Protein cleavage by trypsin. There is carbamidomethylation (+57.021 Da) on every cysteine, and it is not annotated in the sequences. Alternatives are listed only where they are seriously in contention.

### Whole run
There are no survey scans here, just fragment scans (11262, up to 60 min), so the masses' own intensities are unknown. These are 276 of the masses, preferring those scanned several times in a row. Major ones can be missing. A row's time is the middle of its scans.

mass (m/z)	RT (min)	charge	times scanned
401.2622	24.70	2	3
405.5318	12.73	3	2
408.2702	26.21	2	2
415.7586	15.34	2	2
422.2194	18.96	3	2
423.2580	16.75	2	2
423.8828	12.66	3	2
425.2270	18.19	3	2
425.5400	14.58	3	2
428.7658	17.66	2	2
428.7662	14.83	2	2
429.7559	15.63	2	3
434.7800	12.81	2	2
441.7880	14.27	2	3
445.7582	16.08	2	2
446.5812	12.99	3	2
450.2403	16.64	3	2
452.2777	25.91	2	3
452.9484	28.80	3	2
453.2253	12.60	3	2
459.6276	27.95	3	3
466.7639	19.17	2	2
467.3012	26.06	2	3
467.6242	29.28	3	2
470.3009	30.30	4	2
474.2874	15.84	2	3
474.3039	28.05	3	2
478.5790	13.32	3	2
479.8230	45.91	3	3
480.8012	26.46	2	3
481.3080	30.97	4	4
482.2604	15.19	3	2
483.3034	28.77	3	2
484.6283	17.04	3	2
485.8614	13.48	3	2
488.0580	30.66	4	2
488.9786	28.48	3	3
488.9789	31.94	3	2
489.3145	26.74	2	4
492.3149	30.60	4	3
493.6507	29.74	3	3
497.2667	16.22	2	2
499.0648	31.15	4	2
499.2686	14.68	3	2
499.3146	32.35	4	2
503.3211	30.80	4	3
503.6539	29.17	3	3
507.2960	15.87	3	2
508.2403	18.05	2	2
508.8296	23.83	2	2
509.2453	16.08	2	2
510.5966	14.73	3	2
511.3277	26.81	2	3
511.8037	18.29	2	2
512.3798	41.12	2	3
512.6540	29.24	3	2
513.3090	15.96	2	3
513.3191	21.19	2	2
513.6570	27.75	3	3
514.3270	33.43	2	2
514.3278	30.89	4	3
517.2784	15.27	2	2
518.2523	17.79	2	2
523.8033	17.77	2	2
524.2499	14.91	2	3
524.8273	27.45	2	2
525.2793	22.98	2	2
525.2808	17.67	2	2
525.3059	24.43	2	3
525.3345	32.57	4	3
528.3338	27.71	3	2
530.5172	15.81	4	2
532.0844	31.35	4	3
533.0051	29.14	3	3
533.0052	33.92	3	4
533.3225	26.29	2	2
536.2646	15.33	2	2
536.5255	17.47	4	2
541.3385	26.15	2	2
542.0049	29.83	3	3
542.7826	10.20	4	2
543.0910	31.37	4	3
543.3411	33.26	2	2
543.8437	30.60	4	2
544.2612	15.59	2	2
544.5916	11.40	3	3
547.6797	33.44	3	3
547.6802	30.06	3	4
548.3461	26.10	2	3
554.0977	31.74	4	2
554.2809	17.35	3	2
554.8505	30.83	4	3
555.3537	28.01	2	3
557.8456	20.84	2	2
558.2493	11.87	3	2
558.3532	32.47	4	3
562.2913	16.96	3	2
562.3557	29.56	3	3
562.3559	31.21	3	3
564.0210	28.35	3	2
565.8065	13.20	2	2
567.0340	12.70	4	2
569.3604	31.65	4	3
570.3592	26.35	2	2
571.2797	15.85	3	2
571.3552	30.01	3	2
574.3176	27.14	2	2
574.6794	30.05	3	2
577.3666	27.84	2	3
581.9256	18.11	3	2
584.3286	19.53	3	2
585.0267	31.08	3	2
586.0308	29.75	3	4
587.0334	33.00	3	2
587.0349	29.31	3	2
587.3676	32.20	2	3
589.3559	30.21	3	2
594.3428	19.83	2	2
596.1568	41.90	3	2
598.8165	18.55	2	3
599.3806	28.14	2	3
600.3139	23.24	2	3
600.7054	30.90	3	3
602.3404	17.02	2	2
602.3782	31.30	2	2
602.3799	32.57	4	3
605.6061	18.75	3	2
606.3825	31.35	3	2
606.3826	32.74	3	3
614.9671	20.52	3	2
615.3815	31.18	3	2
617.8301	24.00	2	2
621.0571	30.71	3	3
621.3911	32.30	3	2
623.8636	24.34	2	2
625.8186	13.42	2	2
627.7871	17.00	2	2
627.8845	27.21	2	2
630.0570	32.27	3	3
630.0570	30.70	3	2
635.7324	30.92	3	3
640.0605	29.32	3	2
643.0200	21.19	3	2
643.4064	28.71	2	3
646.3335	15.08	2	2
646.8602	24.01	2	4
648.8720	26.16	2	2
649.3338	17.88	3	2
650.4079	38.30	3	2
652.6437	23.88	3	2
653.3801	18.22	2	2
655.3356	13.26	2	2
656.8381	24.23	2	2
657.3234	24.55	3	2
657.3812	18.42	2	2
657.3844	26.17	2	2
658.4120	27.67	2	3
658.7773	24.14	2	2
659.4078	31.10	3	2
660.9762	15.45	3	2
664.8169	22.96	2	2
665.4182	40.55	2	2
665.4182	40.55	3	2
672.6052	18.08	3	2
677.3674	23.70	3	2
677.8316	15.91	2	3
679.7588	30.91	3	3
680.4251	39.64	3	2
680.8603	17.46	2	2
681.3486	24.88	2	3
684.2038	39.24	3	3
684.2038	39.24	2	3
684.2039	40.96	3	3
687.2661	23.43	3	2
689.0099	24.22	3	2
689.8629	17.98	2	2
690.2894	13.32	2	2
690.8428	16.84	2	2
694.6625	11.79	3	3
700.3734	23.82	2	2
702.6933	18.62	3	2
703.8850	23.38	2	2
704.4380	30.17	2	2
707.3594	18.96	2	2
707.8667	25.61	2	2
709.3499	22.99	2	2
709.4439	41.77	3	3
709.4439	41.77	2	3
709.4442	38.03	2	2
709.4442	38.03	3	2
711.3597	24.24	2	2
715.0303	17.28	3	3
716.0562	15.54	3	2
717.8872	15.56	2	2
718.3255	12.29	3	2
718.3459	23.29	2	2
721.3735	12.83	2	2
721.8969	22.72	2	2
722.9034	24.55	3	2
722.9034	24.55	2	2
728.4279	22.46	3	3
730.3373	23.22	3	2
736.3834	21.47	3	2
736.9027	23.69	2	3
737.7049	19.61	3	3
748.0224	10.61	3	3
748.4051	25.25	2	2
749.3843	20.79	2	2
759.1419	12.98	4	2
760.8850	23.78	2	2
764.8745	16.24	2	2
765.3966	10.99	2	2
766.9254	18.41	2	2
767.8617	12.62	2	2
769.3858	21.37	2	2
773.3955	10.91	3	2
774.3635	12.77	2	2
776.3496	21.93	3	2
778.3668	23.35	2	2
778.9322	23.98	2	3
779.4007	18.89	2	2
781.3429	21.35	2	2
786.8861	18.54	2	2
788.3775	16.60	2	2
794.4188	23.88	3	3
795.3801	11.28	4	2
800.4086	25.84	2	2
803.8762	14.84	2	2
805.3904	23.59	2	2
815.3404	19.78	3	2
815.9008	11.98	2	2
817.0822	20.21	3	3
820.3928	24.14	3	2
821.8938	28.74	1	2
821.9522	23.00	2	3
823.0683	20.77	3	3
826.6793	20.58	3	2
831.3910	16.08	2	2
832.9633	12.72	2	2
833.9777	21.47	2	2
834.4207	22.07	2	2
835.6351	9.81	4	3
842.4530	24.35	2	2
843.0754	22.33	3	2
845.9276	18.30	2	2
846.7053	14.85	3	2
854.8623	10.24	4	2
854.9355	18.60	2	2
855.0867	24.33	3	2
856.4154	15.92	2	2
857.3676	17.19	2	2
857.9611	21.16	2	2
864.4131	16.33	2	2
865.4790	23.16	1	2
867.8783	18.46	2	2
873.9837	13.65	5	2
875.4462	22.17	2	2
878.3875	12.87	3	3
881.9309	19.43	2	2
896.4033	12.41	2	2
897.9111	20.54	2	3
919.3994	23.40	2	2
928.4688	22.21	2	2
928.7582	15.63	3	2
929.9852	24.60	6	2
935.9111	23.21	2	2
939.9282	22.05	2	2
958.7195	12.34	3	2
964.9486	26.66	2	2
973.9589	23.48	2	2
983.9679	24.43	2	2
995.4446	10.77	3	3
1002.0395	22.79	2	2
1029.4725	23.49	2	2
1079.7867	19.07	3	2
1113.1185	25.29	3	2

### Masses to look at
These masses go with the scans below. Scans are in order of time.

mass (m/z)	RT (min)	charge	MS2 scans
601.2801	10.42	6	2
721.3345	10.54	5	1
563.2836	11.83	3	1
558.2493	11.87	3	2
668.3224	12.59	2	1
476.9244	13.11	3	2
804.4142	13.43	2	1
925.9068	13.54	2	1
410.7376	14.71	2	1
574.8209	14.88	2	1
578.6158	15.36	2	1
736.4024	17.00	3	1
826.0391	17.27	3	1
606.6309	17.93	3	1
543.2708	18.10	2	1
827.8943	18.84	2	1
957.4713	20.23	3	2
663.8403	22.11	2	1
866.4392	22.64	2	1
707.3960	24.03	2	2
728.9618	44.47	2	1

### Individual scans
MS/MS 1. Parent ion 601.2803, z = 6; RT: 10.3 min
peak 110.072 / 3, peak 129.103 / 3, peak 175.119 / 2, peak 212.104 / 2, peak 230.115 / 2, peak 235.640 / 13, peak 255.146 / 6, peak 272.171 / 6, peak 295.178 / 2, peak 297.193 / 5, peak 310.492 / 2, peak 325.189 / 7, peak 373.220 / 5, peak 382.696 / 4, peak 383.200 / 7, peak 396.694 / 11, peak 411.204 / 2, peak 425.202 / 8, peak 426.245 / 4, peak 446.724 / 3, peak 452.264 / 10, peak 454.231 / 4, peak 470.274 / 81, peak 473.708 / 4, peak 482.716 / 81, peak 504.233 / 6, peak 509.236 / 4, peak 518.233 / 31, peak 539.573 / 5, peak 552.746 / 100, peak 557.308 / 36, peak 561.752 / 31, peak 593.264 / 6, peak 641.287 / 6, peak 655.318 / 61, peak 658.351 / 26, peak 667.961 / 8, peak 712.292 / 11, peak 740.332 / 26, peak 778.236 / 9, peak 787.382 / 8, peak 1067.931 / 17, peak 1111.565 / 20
Fragment assignments: 175.119 y1 +R | 272.171 y2 +P | 373.220 y3 +T | 470.274 y4 +P | 235.640 y4²⁺ | 557.308 y5 +S | 658.351 y6 +T | 787.382 y7 +E | 1111.565 y11 | 655.318 b7 | 396.694 b8²⁺ +H | 425.202 b9²⁺ +G | 482.716 b10²⁺ +D | 518.233 b11²⁺ +A | 561.752 b12²⁺ +S | 740.332 b17²⁺ | 539.573 b18³⁺ +H | 1067.931 b24²⁺ | 712.292 b24³⁺ | 255.146 y2-NH3 | 452.264 y4-H2O | 473.708 b10-H2O²⁺ | 509.236 b11-H2O²⁺ | 552.746 b12-H2O²⁺ | 212.104 internal PGG | 230.115 internal TQ | 325.189 internal PGGL | 454.231 internal PGGLE | 110.072 imm. H
Peptide call: AGRPSADHGDASVSGGGHSN(+0.98)GSGDTQKPGGLETSPTPR
Probability: 85%
Competing matches: something else - 15%

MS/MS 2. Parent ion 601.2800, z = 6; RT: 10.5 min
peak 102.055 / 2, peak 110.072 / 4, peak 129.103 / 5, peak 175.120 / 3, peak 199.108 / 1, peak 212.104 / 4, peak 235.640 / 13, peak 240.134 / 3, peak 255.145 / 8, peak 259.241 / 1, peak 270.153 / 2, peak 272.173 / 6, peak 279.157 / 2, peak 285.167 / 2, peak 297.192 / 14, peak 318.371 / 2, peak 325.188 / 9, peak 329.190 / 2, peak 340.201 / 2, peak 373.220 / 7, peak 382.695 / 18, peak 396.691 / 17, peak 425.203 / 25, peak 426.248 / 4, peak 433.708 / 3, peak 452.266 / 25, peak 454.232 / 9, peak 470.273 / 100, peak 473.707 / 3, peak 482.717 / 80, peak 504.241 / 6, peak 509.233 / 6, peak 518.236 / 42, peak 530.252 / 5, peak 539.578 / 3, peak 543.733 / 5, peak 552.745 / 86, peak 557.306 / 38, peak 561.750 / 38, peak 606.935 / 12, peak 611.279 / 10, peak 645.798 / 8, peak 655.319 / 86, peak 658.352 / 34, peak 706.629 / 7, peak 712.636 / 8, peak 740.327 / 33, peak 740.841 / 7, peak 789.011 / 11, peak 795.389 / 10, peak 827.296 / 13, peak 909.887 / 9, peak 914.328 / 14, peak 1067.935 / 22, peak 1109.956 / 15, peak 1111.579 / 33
Same precursor as scan 1 and at about the same time. Recurring here: scan 1's y1, y2, y3, y4, y4²⁺, y5, y6 and y11.
Fragment assignments: 175.120 y1 +R | 272.173 y2 +P | 373.220 y3 +T | 470.273 y4 +P | 235.640 y4²⁺ | 557.306 y5 +S | 279.157 y5²⁺ | 658.352 y6 +T | 1111.579 y11 | 285.167 b3 +AGR | 655.319 b7 | 396.691 b8²⁺ +H | 425.203 b9²⁺ +G | 482.717 b10²⁺ +D | 518.236 b11²⁺ +A | 561.750 b12²⁺ +S | 611.279 b13²⁺ +V | 740.327 b17²⁺ | 539.578 b18³⁺ +H | 909.887 b20²⁺ +SN(+0.98) | 606.935 b20³⁺ | 1067.935 b24²⁺ | 255.145 y2-NH3 | 452.266 y4-H2O | 270.153 y5-H2O²⁺ | 473.707 b10-H2O²⁺ | 509.233 b11-H2O²⁺ | 552.745 b12-H2O²⁺ | 645.798 b14-H2O²⁺ | 1109.956 b25-NH3²⁺ | 199.108 internal PT | 212.104 internal PGG | 325.188 internal PGGL | 340.201 internal KPGG | 454.232 internal PGGLE | 102.055 imm. E | 110.072 imm. H
Peptide call: AGRPSADHGDASVSGGGHSN(+0.98)GSGDTQKPGGLETSPTPR
Probability: 90%

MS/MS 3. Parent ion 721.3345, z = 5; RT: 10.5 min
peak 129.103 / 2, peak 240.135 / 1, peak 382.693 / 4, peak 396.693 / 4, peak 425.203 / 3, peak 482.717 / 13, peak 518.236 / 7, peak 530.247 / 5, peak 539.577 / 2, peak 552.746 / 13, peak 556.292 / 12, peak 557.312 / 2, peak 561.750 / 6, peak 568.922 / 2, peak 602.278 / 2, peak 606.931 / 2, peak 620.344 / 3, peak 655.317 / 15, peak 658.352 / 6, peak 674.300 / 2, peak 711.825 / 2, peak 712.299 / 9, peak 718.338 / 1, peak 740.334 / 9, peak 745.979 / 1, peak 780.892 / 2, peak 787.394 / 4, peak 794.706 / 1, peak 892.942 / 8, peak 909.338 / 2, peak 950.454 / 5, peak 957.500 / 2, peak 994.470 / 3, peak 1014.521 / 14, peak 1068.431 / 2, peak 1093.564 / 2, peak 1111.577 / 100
The same neutral mass as scan 2, in a different charge state and at about the same time. The peaks in common include scan 2's b11²⁺, b12²⁺, b17²⁺, b18³⁺, b20³⁺, y5, y6 and y11.
Fragment assignments: 557.312 y5 | 658.352 y6 +T | 787.394 y7 +E | 957.500 y9 +GL | 1014.521 y10 +G | 1111.577 y11 +P | 556.292 y11²⁺ | 620.344 y12²⁺ +K | 892.942 y18²⁺ | 950.454 y19²⁺ +N(+0.98) | 794.706 y25³⁺ | 655.317 b7 | 396.693 b8²⁺ +H | 425.203 b9²⁺ +G | 482.717 b10²⁺ +D | 518.236 b11²⁺ +A | 561.750 b12²⁺ +S | 711.825 b16²⁺ | 740.334 b17²⁺ +G | 539.577 b18³⁺ +H | 606.931 b20³⁺ +SN(+0.98) | 712.299 b24³⁺ | 745.979 b25³⁺ +T | 1093.564 y11-H2O | 552.746 b12-H2O²⁺ | 602.278 b13-H2O²⁺ | 674.300 b15-H2O²⁺
Peptide call: AGRPSADHGDASVSGGGHSN(+0.98)GSGDTQKPGGLETSPTPR
Probability: 95%

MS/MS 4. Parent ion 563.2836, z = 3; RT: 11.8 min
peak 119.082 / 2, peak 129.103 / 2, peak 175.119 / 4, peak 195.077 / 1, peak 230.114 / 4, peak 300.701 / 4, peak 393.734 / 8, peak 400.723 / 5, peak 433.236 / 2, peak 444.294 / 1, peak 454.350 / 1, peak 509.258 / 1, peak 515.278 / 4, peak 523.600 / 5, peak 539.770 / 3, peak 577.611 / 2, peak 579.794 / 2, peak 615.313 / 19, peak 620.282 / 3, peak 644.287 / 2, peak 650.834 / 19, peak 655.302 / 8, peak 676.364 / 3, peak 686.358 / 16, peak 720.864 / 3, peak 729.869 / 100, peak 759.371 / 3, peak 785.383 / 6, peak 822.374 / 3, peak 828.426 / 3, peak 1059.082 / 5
Fragment assignments: 175.119 y1 +R | 444.294 y4 +GLV | 300.701 y5²⁺ +R | 393.734 y7²⁺ +AD | 515.278 y9²⁺ +QD | 579.794 y10²⁺ +E | 615.313 y11²⁺ +A | 650.834 y12²⁺ +A | 686.358 y13²⁺ +A | 729.869 y14²⁺ +S | 230.114 b2 +TQ | 720.864 y14-H2O²⁺ | 785.383 y15-NH3²⁺
Peptide call: TQSAAAEQDADRGLVR
Probability: 99%

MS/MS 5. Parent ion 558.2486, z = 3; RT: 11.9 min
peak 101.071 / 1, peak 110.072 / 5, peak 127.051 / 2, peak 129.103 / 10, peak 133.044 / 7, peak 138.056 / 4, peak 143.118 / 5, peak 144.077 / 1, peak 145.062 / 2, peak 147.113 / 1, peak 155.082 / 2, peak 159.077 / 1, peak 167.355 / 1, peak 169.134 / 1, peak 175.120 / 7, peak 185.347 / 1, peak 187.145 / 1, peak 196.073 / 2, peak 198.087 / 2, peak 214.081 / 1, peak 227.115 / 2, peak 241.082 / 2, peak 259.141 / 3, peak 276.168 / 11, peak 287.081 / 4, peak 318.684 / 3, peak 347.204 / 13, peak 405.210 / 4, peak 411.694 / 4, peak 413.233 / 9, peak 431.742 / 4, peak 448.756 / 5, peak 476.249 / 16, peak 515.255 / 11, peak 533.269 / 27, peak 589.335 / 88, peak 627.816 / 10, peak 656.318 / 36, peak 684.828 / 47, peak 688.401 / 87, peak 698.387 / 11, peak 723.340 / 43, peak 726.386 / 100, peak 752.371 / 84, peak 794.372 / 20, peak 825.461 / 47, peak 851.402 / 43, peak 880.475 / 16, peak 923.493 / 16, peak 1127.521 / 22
Fragment assignments: 175.120 y1 +R | 276.168 y2 +T | 347.204 y3 +A | 476.249 y4 +E | 589.335 y5 +I | 688.401 y6 +V | 825.461 y7 +H | 413.233 y7²⁺ | 448.756 y8²⁺ +A | 627.816 y12²⁺ | 656.318 y13²⁺ +G | 684.828 y14²⁺ +G | 145.062 b2 +GS | 259.141 y2-NH3 | 127.051 b2-H2O | 287.081 b3-H2O | 110.072 imm. H | 133.044 imm. C(cam)
Peptide call: GSCGGGADDAHVIEATR
Probability: 99%

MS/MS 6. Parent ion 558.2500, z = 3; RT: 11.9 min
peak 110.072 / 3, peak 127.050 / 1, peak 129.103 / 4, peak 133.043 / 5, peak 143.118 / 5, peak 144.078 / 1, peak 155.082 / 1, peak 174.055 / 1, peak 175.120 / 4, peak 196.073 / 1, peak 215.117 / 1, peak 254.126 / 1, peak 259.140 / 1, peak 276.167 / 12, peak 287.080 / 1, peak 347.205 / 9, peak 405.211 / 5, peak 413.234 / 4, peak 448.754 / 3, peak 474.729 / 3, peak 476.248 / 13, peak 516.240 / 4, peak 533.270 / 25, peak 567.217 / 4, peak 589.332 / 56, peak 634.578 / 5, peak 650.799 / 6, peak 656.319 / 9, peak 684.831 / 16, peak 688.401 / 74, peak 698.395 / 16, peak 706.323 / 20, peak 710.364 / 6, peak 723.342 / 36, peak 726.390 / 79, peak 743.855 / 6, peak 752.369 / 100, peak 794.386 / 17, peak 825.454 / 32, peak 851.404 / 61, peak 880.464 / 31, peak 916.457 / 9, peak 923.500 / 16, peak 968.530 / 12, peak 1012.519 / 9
The same precursor as scan 5 and at about the same time. Shared peaks include scan 5's y4, y5, y6, y7, y7²⁺, y8²⁺, y13²⁺ and y14²⁺.
Fragment assignments: 175.120 y1 +R | 276.167 y2 +T | 347.205 y3 +A | 476.248 y4 +E | 589.332 y5 +I | 688.401 y6 +V | 825.454 y7 +H | 413.234 y7²⁺ | 448.754 y8²⁺ +A | 656.319 y13²⁺ | 684.831 y14²⁺ +G | 259.140 y2-NH3 | 127.050 b2-H2O | 287.080 b3-H2O | 110.072 imm. H | 133.043 imm. C(cam)
Peptide call: GSCGGGADDAHVIEATR
Probability: 99%
Likely also present: AVSRPTGGPGAWQETR (3+, m/z 557.29): 405.211 y3 | 533.270 y4 | 726.390 b8 | 880.464 b10

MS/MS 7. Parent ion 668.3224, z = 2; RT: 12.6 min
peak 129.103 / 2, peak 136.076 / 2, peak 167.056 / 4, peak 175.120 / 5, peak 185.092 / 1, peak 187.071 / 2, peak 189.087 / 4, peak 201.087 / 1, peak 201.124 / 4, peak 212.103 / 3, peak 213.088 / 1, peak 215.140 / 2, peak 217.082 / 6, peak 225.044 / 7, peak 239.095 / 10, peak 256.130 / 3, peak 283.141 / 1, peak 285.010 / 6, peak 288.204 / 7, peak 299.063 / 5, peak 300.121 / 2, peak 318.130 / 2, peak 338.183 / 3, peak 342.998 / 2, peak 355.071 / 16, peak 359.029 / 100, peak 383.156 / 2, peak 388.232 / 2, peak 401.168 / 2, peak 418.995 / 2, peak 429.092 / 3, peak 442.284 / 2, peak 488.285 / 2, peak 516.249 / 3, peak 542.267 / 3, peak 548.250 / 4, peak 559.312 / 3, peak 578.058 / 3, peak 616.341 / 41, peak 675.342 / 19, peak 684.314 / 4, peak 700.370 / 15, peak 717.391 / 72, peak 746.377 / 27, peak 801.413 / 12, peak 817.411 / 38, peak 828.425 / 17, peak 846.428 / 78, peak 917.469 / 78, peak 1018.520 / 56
Fragment assignments: 175.120 y1 +R | 288.204 y2 +L | 488.285 y4 +AE | 559.312 y5 +A | 616.341 y6 +G | 717.391 y7 +T | 846.428 y8 +E | 917.469 y9 +A | 1018.520 y10 +T | 217.082 b2 +SE | 318.130 b3 +T | 700.370 y7-NH3 | 828.425 y8-H2O | 300.121 b3-H2O | 401.168 b4-H2O | 189.087 a2 | 201.087 internal AE
Peptide call: SETTAETGAAELR
Probability: 99%

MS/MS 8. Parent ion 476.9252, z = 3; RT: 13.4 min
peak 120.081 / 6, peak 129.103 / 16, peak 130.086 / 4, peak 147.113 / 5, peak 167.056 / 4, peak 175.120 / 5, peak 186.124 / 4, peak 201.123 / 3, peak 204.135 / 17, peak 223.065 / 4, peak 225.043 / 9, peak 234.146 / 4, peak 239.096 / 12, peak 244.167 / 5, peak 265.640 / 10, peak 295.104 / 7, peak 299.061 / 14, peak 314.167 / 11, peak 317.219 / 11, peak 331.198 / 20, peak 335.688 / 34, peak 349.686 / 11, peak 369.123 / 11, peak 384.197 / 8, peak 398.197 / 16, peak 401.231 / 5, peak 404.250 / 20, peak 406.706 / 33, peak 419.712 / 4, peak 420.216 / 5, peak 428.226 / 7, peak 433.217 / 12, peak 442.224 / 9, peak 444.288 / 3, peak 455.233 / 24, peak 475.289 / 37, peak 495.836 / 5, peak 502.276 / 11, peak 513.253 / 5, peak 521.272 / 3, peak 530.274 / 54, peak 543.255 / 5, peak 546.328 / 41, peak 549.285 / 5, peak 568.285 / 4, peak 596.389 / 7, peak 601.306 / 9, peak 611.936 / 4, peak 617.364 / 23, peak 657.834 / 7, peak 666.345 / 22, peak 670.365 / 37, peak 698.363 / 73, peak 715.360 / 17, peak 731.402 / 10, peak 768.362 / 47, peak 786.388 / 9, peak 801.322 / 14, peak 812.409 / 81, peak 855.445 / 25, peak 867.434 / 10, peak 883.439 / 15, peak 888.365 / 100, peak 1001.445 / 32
Fragment assignments: 147.113 y1 +K | 204.135 y2 +G | 317.219 y3 +L | 404.250 y4 +S | 475.289 y5 +A | 546.328 y6 +A | 617.364 y7 +A | 731.402 y8 +N | 401.231 b3 +PFR | 530.274 b4 +E | 265.640 b4²⁺ | 314.167 b5²⁺ +P | 698.363 b6 +A | 349.686 b6²⁺ | 812.409 b7 +N | 406.706 b7²⁺ | 883.439 b8 +A | 442.224 b8²⁺ | 129.103 y1-H2O | 130.086 y1-NH3 | 186.124 y2-H2O | 398.197 b7-NH3²⁺ | 433.217 b8-H2O²⁺ | 502.276 a4 | 670.365 a6 | 855.445 a8 | 201.123 internal SL | 120.081 imm. F
Peptide call: PFREPANAAASLGK
Probability: 99%

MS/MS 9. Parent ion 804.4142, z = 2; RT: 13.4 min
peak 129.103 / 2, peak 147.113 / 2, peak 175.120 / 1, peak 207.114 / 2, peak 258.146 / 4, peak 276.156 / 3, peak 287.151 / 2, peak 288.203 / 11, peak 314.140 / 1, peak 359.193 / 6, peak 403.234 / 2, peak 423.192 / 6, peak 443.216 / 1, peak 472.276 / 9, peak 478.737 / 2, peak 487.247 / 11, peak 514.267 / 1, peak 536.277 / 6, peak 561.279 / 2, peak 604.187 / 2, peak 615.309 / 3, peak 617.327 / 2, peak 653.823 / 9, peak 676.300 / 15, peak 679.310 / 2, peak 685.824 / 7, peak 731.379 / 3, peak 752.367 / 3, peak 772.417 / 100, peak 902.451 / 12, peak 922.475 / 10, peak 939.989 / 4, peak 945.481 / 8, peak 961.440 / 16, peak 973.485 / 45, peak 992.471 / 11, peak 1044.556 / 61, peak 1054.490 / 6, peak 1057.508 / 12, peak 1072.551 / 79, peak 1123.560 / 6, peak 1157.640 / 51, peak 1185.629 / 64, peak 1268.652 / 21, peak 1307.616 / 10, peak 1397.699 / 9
Fragment assignments: 147.113 y1 +K | 276.156 y2 +E | 423.192 y3 +M(+15.99) | 536.277 y4 +L | 561.279 b4 | 731.379 b6 +VA | 902.451 b8 +GN | 973.485 b9 +A | 487.247 b9²⁺ | 1072.551 b10 +V | 1185.629 b11 +L | 129.103 y1-H2O | 258.146 y2-H2O | 359.193 y3-CH4SO | 472.276 y4-CH4SO | 617.327 y5-H2O | 287.151 b2-NH3 | 443.216 b8-NH3²⁺ | 478.737 b9-NH3²⁺ | 1044.556 a10 | 1157.640 a11 | 772.417 parent-CH4SO²⁺
Peptide call: FRQEVAGNAVLM(+15.99)EK
Probability: 99%

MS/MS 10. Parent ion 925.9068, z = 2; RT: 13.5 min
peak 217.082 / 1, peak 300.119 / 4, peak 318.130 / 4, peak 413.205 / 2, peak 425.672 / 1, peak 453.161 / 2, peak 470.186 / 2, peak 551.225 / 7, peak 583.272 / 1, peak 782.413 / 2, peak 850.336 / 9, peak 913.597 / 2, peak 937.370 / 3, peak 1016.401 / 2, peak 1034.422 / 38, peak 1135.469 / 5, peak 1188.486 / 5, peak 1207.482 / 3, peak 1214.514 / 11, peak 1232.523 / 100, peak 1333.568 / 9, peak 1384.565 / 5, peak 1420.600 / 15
Fragment assignments: 551.225 y4 | 850.336 y7 +PSD | 937.370 y8 +S | 1034.422 y9 +P | 1135.469 y10 +T | 1232.523 y11 +P | 1333.568 y12 +T | 1420.600 y13 +S | 217.082 b2 +SE | 318.130 b3 +T | 1214.514 y11-H2O | 300.119 b3-H2O | 413.205 b4-H2O
Peptide call: SETLSTPTPSPSDSECR
Probability: 99%

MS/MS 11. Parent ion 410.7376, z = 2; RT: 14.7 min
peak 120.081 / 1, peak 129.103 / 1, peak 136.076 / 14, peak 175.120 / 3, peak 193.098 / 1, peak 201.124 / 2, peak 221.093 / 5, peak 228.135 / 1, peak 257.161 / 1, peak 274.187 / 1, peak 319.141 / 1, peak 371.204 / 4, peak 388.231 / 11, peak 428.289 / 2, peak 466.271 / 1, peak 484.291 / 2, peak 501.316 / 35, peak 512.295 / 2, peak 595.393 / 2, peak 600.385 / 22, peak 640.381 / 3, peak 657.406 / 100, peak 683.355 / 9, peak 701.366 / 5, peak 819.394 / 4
Fragment assignments: 175.120 y1 +R | 274.187 y2 +V | 388.231 y3 +N | 501.316 y4 +I | 600.385 y5 +V | 657.406 y6 +G | 221.093 b2 +YG | 257.161 y2-NH3 | 371.204 y3-NH3 | 484.291 y4-NH3 | 640.381 y6-NH3 | 193.098 a2 | 228.135 internal IN | 136.076 imm. Y
Peptide call: YGVINVR
Probability: 99%

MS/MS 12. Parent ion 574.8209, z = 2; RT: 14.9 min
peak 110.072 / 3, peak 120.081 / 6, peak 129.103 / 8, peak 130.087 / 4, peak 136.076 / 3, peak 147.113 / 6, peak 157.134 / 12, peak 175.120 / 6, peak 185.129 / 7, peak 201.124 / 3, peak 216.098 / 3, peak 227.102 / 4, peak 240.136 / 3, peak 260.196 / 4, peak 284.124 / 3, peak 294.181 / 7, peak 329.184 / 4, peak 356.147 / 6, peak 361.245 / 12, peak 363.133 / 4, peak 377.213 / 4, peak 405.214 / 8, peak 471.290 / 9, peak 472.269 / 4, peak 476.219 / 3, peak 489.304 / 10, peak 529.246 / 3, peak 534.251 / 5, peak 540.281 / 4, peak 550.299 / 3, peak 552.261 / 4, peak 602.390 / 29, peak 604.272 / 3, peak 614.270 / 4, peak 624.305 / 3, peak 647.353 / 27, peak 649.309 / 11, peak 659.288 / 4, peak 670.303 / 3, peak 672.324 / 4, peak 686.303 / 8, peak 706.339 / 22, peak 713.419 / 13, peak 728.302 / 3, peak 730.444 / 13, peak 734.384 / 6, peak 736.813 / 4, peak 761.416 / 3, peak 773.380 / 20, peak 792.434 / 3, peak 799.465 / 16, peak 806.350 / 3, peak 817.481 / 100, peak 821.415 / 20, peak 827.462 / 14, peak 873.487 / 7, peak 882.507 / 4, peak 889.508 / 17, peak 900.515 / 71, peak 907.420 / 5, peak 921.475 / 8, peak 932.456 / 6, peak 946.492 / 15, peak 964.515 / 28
Fragment assignments: 147.113 y1 +K | 260.196 y2 +L | 361.245 y3 +T | 489.304 y4 +Q | 602.390 y5 +L | 730.444 y6 +Q | 817.481 y7 +S | 964.515 y8 +M(+15.99) | 185.129 b2 +AL | 129.103 y1-H2O | 130.087 y1-NH3 | 471.290 y4-H2O | 713.419 y6-NH3 | 799.465 y7-H2O | 900.515 y8-CH4SO | 529.246 b5-H2O | 157.134 a2 | 216.098 internal SQ | 329.184 internal SQL | 363.133 internal M(+15.99)SQ | 476.219 internal LM(+15.99)SQ
Peptide call: ALM(+15.99)SQLQTLK
Probability: 99%

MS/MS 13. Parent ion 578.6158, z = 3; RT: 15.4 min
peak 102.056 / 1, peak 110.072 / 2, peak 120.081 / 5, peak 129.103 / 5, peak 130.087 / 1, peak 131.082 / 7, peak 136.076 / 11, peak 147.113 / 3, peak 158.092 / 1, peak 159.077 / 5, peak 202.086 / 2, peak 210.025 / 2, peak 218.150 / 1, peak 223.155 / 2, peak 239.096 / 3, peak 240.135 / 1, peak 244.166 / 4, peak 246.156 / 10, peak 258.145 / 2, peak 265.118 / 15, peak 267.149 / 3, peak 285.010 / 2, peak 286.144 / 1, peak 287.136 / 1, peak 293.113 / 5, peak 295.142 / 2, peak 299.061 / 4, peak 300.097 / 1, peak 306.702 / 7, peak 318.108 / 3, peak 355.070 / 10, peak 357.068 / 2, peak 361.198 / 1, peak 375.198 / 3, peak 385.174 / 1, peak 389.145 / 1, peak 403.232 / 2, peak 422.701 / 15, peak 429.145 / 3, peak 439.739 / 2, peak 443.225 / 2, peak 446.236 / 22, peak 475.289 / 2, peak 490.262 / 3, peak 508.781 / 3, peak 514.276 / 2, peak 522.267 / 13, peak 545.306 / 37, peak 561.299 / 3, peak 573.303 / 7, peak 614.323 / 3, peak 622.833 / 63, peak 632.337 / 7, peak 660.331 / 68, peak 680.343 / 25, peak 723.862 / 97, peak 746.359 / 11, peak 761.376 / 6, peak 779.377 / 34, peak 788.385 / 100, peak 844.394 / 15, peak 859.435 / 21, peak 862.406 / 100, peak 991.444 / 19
Fragment assignments: 403.232 y3 +VER | 490.262 y4 +S | 561.299 y5 +A | 632.337 y6 +A | 761.376 y7 +E | 508.781 y9²⁺ +RV | 573.303 y10²⁺ +E | 622.833 y11²⁺ +V | 680.343 y12²⁺ +D | 723.862 y13²⁺ +S | 788.385 y14²⁺ +E | 159.077 b2 +SA | 158.092 y1-NH3 | 287.136 y2-NH3 | 614.323 y6-H2O | 779.377 y14-H2O²⁺ | 131.082 a2 | 240.135 internal ASV-H2O | 258.145 internal ASV | 102.056 imm. E
Peptide call: SAESDVERVEAASVER
Probability: 99%

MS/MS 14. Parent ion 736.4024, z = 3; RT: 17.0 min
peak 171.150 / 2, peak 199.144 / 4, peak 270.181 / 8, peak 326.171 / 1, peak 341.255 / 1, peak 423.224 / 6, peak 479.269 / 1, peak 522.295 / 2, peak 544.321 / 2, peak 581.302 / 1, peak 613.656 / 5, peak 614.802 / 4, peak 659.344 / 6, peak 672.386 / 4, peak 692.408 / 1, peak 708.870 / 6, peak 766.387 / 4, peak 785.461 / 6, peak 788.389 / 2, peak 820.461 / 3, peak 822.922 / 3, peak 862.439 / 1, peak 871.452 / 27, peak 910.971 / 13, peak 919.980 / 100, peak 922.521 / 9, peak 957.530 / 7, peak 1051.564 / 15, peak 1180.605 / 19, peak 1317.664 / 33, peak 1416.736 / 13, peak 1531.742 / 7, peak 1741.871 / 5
Fragment assignments: 544.321 y4 | 672.386 y5 +Q | 785.461 y6 +L | 922.521 y7 +H | 1051.564 y8 +E | 1180.605 y9 +E | 1317.664 y10 +H | 1416.736 y11 +V | 708.870 y11²⁺ | 766.387 y12²⁺ +D | 822.922 y13²⁺ +L | 871.452 y14²⁺ +P | 919.980 y15²⁺ +P | 199.144 b2 +VV | 270.181 b3 +A | 862.439 y14-H2O²⁺ | 910.971 y15-H2O²⁺ | 171.150 a2 | 326.171 internal PLD | 423.224 internal PPLD | 522.295 internal PPLDV
Peptide call: VVAVPPLDVHEEHLQQQLR
Probability: 99%

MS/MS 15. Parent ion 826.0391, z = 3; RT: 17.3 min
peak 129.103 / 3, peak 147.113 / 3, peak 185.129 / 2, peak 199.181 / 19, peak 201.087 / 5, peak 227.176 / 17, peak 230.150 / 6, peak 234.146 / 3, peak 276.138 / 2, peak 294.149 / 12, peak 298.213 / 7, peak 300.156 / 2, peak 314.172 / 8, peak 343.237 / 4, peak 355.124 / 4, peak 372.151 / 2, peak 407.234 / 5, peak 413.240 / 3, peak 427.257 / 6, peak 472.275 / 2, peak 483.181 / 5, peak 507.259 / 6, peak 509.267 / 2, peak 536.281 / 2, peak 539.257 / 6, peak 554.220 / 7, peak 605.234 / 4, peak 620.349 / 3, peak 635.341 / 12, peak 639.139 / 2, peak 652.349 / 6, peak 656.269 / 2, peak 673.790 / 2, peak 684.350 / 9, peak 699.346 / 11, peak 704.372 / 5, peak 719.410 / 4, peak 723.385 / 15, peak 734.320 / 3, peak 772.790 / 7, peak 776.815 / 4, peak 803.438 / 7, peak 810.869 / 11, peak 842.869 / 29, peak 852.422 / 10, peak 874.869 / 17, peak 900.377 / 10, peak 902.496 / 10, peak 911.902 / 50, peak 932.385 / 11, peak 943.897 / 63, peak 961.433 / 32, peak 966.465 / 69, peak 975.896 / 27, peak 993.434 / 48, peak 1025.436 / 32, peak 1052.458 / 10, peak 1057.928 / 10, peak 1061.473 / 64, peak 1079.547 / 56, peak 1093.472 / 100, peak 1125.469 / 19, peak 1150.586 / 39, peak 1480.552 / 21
Fragment assignments: 147.113 y1 +K | 294.149 y2 +M(+15.99) | 407.234 y3 +I | 536.281 y4 +E | 699.346 y5 +Y | 673.790 y11²⁺ | 874.869 y14²⁺ +CEL | 932.385 y15²⁺ +D | 975.896 y16²⁺ +S | 1025.436 y17²⁺ +V | 1125.469 y19²⁺ +AE | 227.176 b2 +IL | 298.213 b3 +A | 427.257 b4 +E | 129.103 y1-H2O | 230.150 y2-CH4SO | 276.138 y2-H2O | 343.237 y3-CH4SO | 472.275 y4-CH4SO | 635.341 y5-CH4SO | 842.869 y14-CH4SO²⁺ | 943.897 y16-CH4SO²⁺ | 993.434 y17-CH4SO²⁺ | 1093.472 y19-CH4SO²⁺ | 199.181 a2
Peptide call: ILAEVSDCELGGRDM(+15.99)DYEIM(+15.99)K
Probability: 99%
Likely also present: ENEQALNEALNYSR (2+, m/z 825.89): 539.257 y4 | 723.385 y6 | 852.422 y7 | 966.465 y8 | 1079.547 y9 | 1150.586 y10

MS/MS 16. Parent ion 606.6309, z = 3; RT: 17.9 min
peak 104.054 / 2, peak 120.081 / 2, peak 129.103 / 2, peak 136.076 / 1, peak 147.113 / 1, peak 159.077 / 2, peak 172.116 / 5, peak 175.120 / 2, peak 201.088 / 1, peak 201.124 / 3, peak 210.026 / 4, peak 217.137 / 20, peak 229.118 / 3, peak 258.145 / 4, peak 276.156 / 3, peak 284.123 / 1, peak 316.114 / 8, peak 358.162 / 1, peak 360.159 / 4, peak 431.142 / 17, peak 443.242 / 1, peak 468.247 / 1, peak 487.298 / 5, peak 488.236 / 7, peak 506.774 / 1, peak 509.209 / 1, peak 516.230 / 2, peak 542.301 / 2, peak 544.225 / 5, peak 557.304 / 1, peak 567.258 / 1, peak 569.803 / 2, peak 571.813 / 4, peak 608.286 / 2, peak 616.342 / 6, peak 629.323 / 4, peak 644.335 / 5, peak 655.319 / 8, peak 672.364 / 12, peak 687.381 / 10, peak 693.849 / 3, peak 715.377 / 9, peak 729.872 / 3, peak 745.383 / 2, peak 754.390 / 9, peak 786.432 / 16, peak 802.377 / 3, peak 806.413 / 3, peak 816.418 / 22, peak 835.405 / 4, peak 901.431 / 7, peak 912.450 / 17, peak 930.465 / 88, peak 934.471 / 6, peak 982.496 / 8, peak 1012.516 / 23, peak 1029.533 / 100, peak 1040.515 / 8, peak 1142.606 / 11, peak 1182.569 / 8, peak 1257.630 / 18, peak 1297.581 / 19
Fragment assignments: nothing assigned
Peptide call: no reliable match
Part of the spectrum fits: VVGQDHAVQVVAEAIQR (3+, m/z 607.00): 175.120 y1 | 487.298 y4 | 616.342 y5 | 687.381 y6 | 806.413 b8 | 934.471 b9

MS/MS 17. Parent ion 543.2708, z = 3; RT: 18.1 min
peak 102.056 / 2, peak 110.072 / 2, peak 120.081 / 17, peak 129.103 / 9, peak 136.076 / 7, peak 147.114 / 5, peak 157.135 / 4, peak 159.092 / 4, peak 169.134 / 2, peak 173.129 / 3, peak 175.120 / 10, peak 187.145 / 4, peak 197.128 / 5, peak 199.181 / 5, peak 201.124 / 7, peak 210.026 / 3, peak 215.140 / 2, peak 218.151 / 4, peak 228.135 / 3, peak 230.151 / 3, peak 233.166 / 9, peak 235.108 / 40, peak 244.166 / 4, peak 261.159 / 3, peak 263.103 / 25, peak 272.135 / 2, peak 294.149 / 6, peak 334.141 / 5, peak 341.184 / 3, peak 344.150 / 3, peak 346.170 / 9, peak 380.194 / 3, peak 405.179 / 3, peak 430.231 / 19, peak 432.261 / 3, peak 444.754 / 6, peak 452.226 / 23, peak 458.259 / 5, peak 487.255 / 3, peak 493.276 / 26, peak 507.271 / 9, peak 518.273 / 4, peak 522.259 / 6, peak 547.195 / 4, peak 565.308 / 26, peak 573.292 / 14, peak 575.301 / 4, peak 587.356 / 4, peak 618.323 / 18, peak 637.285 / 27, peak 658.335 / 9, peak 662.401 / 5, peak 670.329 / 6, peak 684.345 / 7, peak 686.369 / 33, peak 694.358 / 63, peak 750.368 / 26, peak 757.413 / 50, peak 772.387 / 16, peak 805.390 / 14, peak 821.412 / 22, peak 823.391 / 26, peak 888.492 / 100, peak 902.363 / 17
Fragment assignments: nothing assigned
Peptide call: no peptide assigned
Part of the spectrum fits: DFALDVEM(+15.99)K (2+, m/z 542.25): 147.114 y1 | 263.103 b2 | 294.149 y2 | 334.141 b3 | 522.259 y4 | 637.285 y5 | 750.368 y6 | 821.412 y7

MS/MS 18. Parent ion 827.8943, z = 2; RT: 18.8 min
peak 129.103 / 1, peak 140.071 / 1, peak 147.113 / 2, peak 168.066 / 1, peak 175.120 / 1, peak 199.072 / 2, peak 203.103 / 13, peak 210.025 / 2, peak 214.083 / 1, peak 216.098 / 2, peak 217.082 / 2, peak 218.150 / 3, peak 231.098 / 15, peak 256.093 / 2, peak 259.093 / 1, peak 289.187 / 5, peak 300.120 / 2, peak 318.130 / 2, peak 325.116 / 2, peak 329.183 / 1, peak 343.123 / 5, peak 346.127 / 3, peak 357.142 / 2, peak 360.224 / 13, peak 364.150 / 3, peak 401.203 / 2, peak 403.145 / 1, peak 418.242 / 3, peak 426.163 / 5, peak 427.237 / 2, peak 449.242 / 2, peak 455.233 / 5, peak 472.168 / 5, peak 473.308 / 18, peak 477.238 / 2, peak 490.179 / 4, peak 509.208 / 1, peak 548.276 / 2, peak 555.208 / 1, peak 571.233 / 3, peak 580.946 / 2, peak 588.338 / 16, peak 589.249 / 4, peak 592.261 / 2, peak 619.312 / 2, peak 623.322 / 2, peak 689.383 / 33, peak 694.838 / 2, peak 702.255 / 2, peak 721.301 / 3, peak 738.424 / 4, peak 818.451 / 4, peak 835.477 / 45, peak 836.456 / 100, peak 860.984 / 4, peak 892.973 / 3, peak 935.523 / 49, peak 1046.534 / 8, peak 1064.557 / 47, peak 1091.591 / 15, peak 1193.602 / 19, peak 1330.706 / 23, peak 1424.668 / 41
Fragment assignments: 147.113 y1 +K | 218.150 y2 +A | 289.187 y3 +A | 360.224 y4 +A | 473.308 y5 +I | 588.338 y6 +D | 689.383 y7 +T | 836.456 y8 +F | 935.523 y9 +V | 1064.557 y10 +E | 1193.602 y11 +E | 231.098 b2 +TE | 318.130 b3 +S | 129.103 y1-H2O | 300.120 b3-H2O | 357.142 b4-H2O | 702.255 b7-H2O | 203.103 a2 | 199.072 internal ES-H2O | 217.082 internal ES | 259.093 internal EE | 346.127 internal SEE | 364.150 internal FTD | 401.203 internal TDIA | 403.145 internal GSEE | 477.238 internal EVFT
Peptide call: TESGSEEVFTDIAAAK
Probability: 99%

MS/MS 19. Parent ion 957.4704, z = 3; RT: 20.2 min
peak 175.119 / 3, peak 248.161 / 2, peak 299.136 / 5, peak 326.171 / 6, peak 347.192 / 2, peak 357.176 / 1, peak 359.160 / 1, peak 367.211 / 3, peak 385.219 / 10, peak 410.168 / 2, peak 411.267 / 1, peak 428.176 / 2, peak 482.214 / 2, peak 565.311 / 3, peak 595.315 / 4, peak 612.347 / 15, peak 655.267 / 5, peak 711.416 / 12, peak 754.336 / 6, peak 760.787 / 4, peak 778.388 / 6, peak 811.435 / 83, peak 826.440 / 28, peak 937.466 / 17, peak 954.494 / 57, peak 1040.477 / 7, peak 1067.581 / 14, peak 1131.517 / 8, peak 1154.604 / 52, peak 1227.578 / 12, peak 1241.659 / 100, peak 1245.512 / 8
Fragment assignments: 248.161 y2 +TK | 385.219 y3 +H | 612.347 y5 +NI | 711.416 y6 +V | 826.440 y7 +D | 954.494 y8 +Q | 1067.581 y9 +L | 1154.604 y10 +S | 1241.659 y11 +S | 367.211 y3-H2O | 595.315 y5-NH3 | 937.466 y8-NH3 | 655.267 b7-H2O | 299.136 internal SPN | 326.171 internal PDL | 357.176 internal LQD | 428.176 internal PNSE
Peptide call: ASPNSESGTVSSSPDLLSSLQDVNIHTK
Probability: 90%

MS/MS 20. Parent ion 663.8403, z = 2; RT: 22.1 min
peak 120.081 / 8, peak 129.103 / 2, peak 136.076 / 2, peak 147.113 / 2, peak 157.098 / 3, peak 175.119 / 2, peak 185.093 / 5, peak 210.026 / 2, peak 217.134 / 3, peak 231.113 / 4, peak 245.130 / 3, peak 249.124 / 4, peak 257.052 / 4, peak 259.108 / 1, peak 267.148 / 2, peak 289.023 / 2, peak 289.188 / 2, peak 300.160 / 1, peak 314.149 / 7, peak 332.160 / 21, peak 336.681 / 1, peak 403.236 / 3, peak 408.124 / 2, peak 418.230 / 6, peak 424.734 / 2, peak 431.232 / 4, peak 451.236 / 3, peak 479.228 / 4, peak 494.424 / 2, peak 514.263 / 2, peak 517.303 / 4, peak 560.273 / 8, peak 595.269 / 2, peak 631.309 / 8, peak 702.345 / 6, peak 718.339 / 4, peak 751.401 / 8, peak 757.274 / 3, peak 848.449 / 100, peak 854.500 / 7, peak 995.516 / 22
Fragment assignments: 147.113 y1 +K | 289.188 y3 +AA | 418.230 y4 +E | 517.303 y5 +V | 751.401 y7 +SF | 848.449 y8 +P | 424.734 y8²⁺ | 995.516 y9 +F | 185.093 b2 +SP | 332.160 b3 +F | 479.228 b4 +F | 129.103 y1-H2O | 314.149 b3-H2O | 157.098 a2 | 451.236 a4 | 217.134 internal PF-CO | 245.130 internal PF | 431.232 internal PSFV | 560.273 internal PSFVE | 631.309 internal PSFVEA | 120.081 imm. F
Peptide call: SPFFPSFVEAAK
Probability: 99%

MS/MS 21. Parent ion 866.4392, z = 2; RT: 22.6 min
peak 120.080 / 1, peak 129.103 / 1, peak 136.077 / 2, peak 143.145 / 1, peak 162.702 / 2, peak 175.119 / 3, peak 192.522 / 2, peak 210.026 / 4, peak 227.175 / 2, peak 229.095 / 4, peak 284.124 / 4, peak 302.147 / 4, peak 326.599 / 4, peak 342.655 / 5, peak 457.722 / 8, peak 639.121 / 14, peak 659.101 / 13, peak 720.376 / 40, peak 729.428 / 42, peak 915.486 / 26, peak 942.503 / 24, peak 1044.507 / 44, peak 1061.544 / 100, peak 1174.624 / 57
Fragment assignments: 175.119 y1 +R | 720.376 y6 | 1061.544 y9 +NNL | 1174.624 y10 +L | 229.095 b2 +NN | 1044.507 y9-NH3 | 227.175 internal LL | 120.080 imm. F
Peptide call: NNSELLNNLGNFINR
Probability: 50%
Competing matches: something else - 50%

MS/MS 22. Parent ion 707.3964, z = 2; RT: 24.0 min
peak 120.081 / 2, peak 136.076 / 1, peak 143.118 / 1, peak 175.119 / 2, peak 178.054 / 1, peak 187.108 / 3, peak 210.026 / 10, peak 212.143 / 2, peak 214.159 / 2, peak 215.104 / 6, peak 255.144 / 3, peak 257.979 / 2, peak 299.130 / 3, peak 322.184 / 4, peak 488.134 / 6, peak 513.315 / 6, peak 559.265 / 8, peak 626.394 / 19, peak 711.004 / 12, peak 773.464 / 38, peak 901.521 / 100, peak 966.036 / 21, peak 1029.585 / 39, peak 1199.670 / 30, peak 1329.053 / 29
Fragment assignments: 175.119 y1 +R | 513.315 y4 +QLP | 626.394 y5 +I | 773.464 y6 +F | 901.521 y7 +Q | 1029.585 y8 +Q | 1199.670 y10 +GL | 215.104 b2 +DV | 255.144 y2-NH3 | 187.108 a2 | 120.081 imm. F
Peptide call: DVGLQQFIQLPR
Probability: 99%

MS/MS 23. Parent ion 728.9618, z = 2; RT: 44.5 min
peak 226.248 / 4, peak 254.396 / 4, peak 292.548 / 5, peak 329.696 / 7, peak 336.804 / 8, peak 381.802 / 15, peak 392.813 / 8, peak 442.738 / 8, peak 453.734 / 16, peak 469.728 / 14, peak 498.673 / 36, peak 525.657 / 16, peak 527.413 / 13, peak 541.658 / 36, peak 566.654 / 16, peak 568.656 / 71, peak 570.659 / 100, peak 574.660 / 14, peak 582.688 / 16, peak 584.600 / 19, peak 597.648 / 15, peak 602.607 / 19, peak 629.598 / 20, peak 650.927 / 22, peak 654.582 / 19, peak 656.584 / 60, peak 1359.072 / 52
Fragment assignments: nothing assigned
Peptide call: unidentified

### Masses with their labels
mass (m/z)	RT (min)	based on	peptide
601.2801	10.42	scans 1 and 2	AGRPSADHGDASVSGGGHSN(+0.98)GSGDTQKPGGLETSPTPR
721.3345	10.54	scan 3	AGRPSADHGDASVSGGGHSN(+0.98)GSGDTQKPGGLETSPTPR
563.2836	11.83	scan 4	TQSAAAEQDADRGLVR
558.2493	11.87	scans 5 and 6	GSCGGGADDAHVIEATR
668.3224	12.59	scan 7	SETTAETGAAELR
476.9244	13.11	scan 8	PFREPANAAASLGK
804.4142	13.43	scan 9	FRQEVAGNAVLM(+15.99)EK
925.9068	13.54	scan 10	SETLSTPTPSPSDSECR
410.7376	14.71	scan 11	YGVINVR
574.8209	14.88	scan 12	ALM(+15.99)SQLQTLK
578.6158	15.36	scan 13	SAESDVERVEAASVER
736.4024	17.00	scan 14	VVAVPPLDVHEEHLQQQLR
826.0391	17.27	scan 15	ILAEVSDCELGGRDM(+15.99)DYEIM(+15.99)K
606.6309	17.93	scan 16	unlabelled
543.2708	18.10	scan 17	unlabelled
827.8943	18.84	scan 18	TESGSEEVFTDIAAAK
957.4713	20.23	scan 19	ASPNSESGTVSSSPDLLSSLQDVNIHTK
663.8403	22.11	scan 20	SPFFPSFVEAAK
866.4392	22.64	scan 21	NNSELLNNLGNFINR (uncertain)
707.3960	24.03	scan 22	DVGLQQFIQLPR
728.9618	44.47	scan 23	unlabelled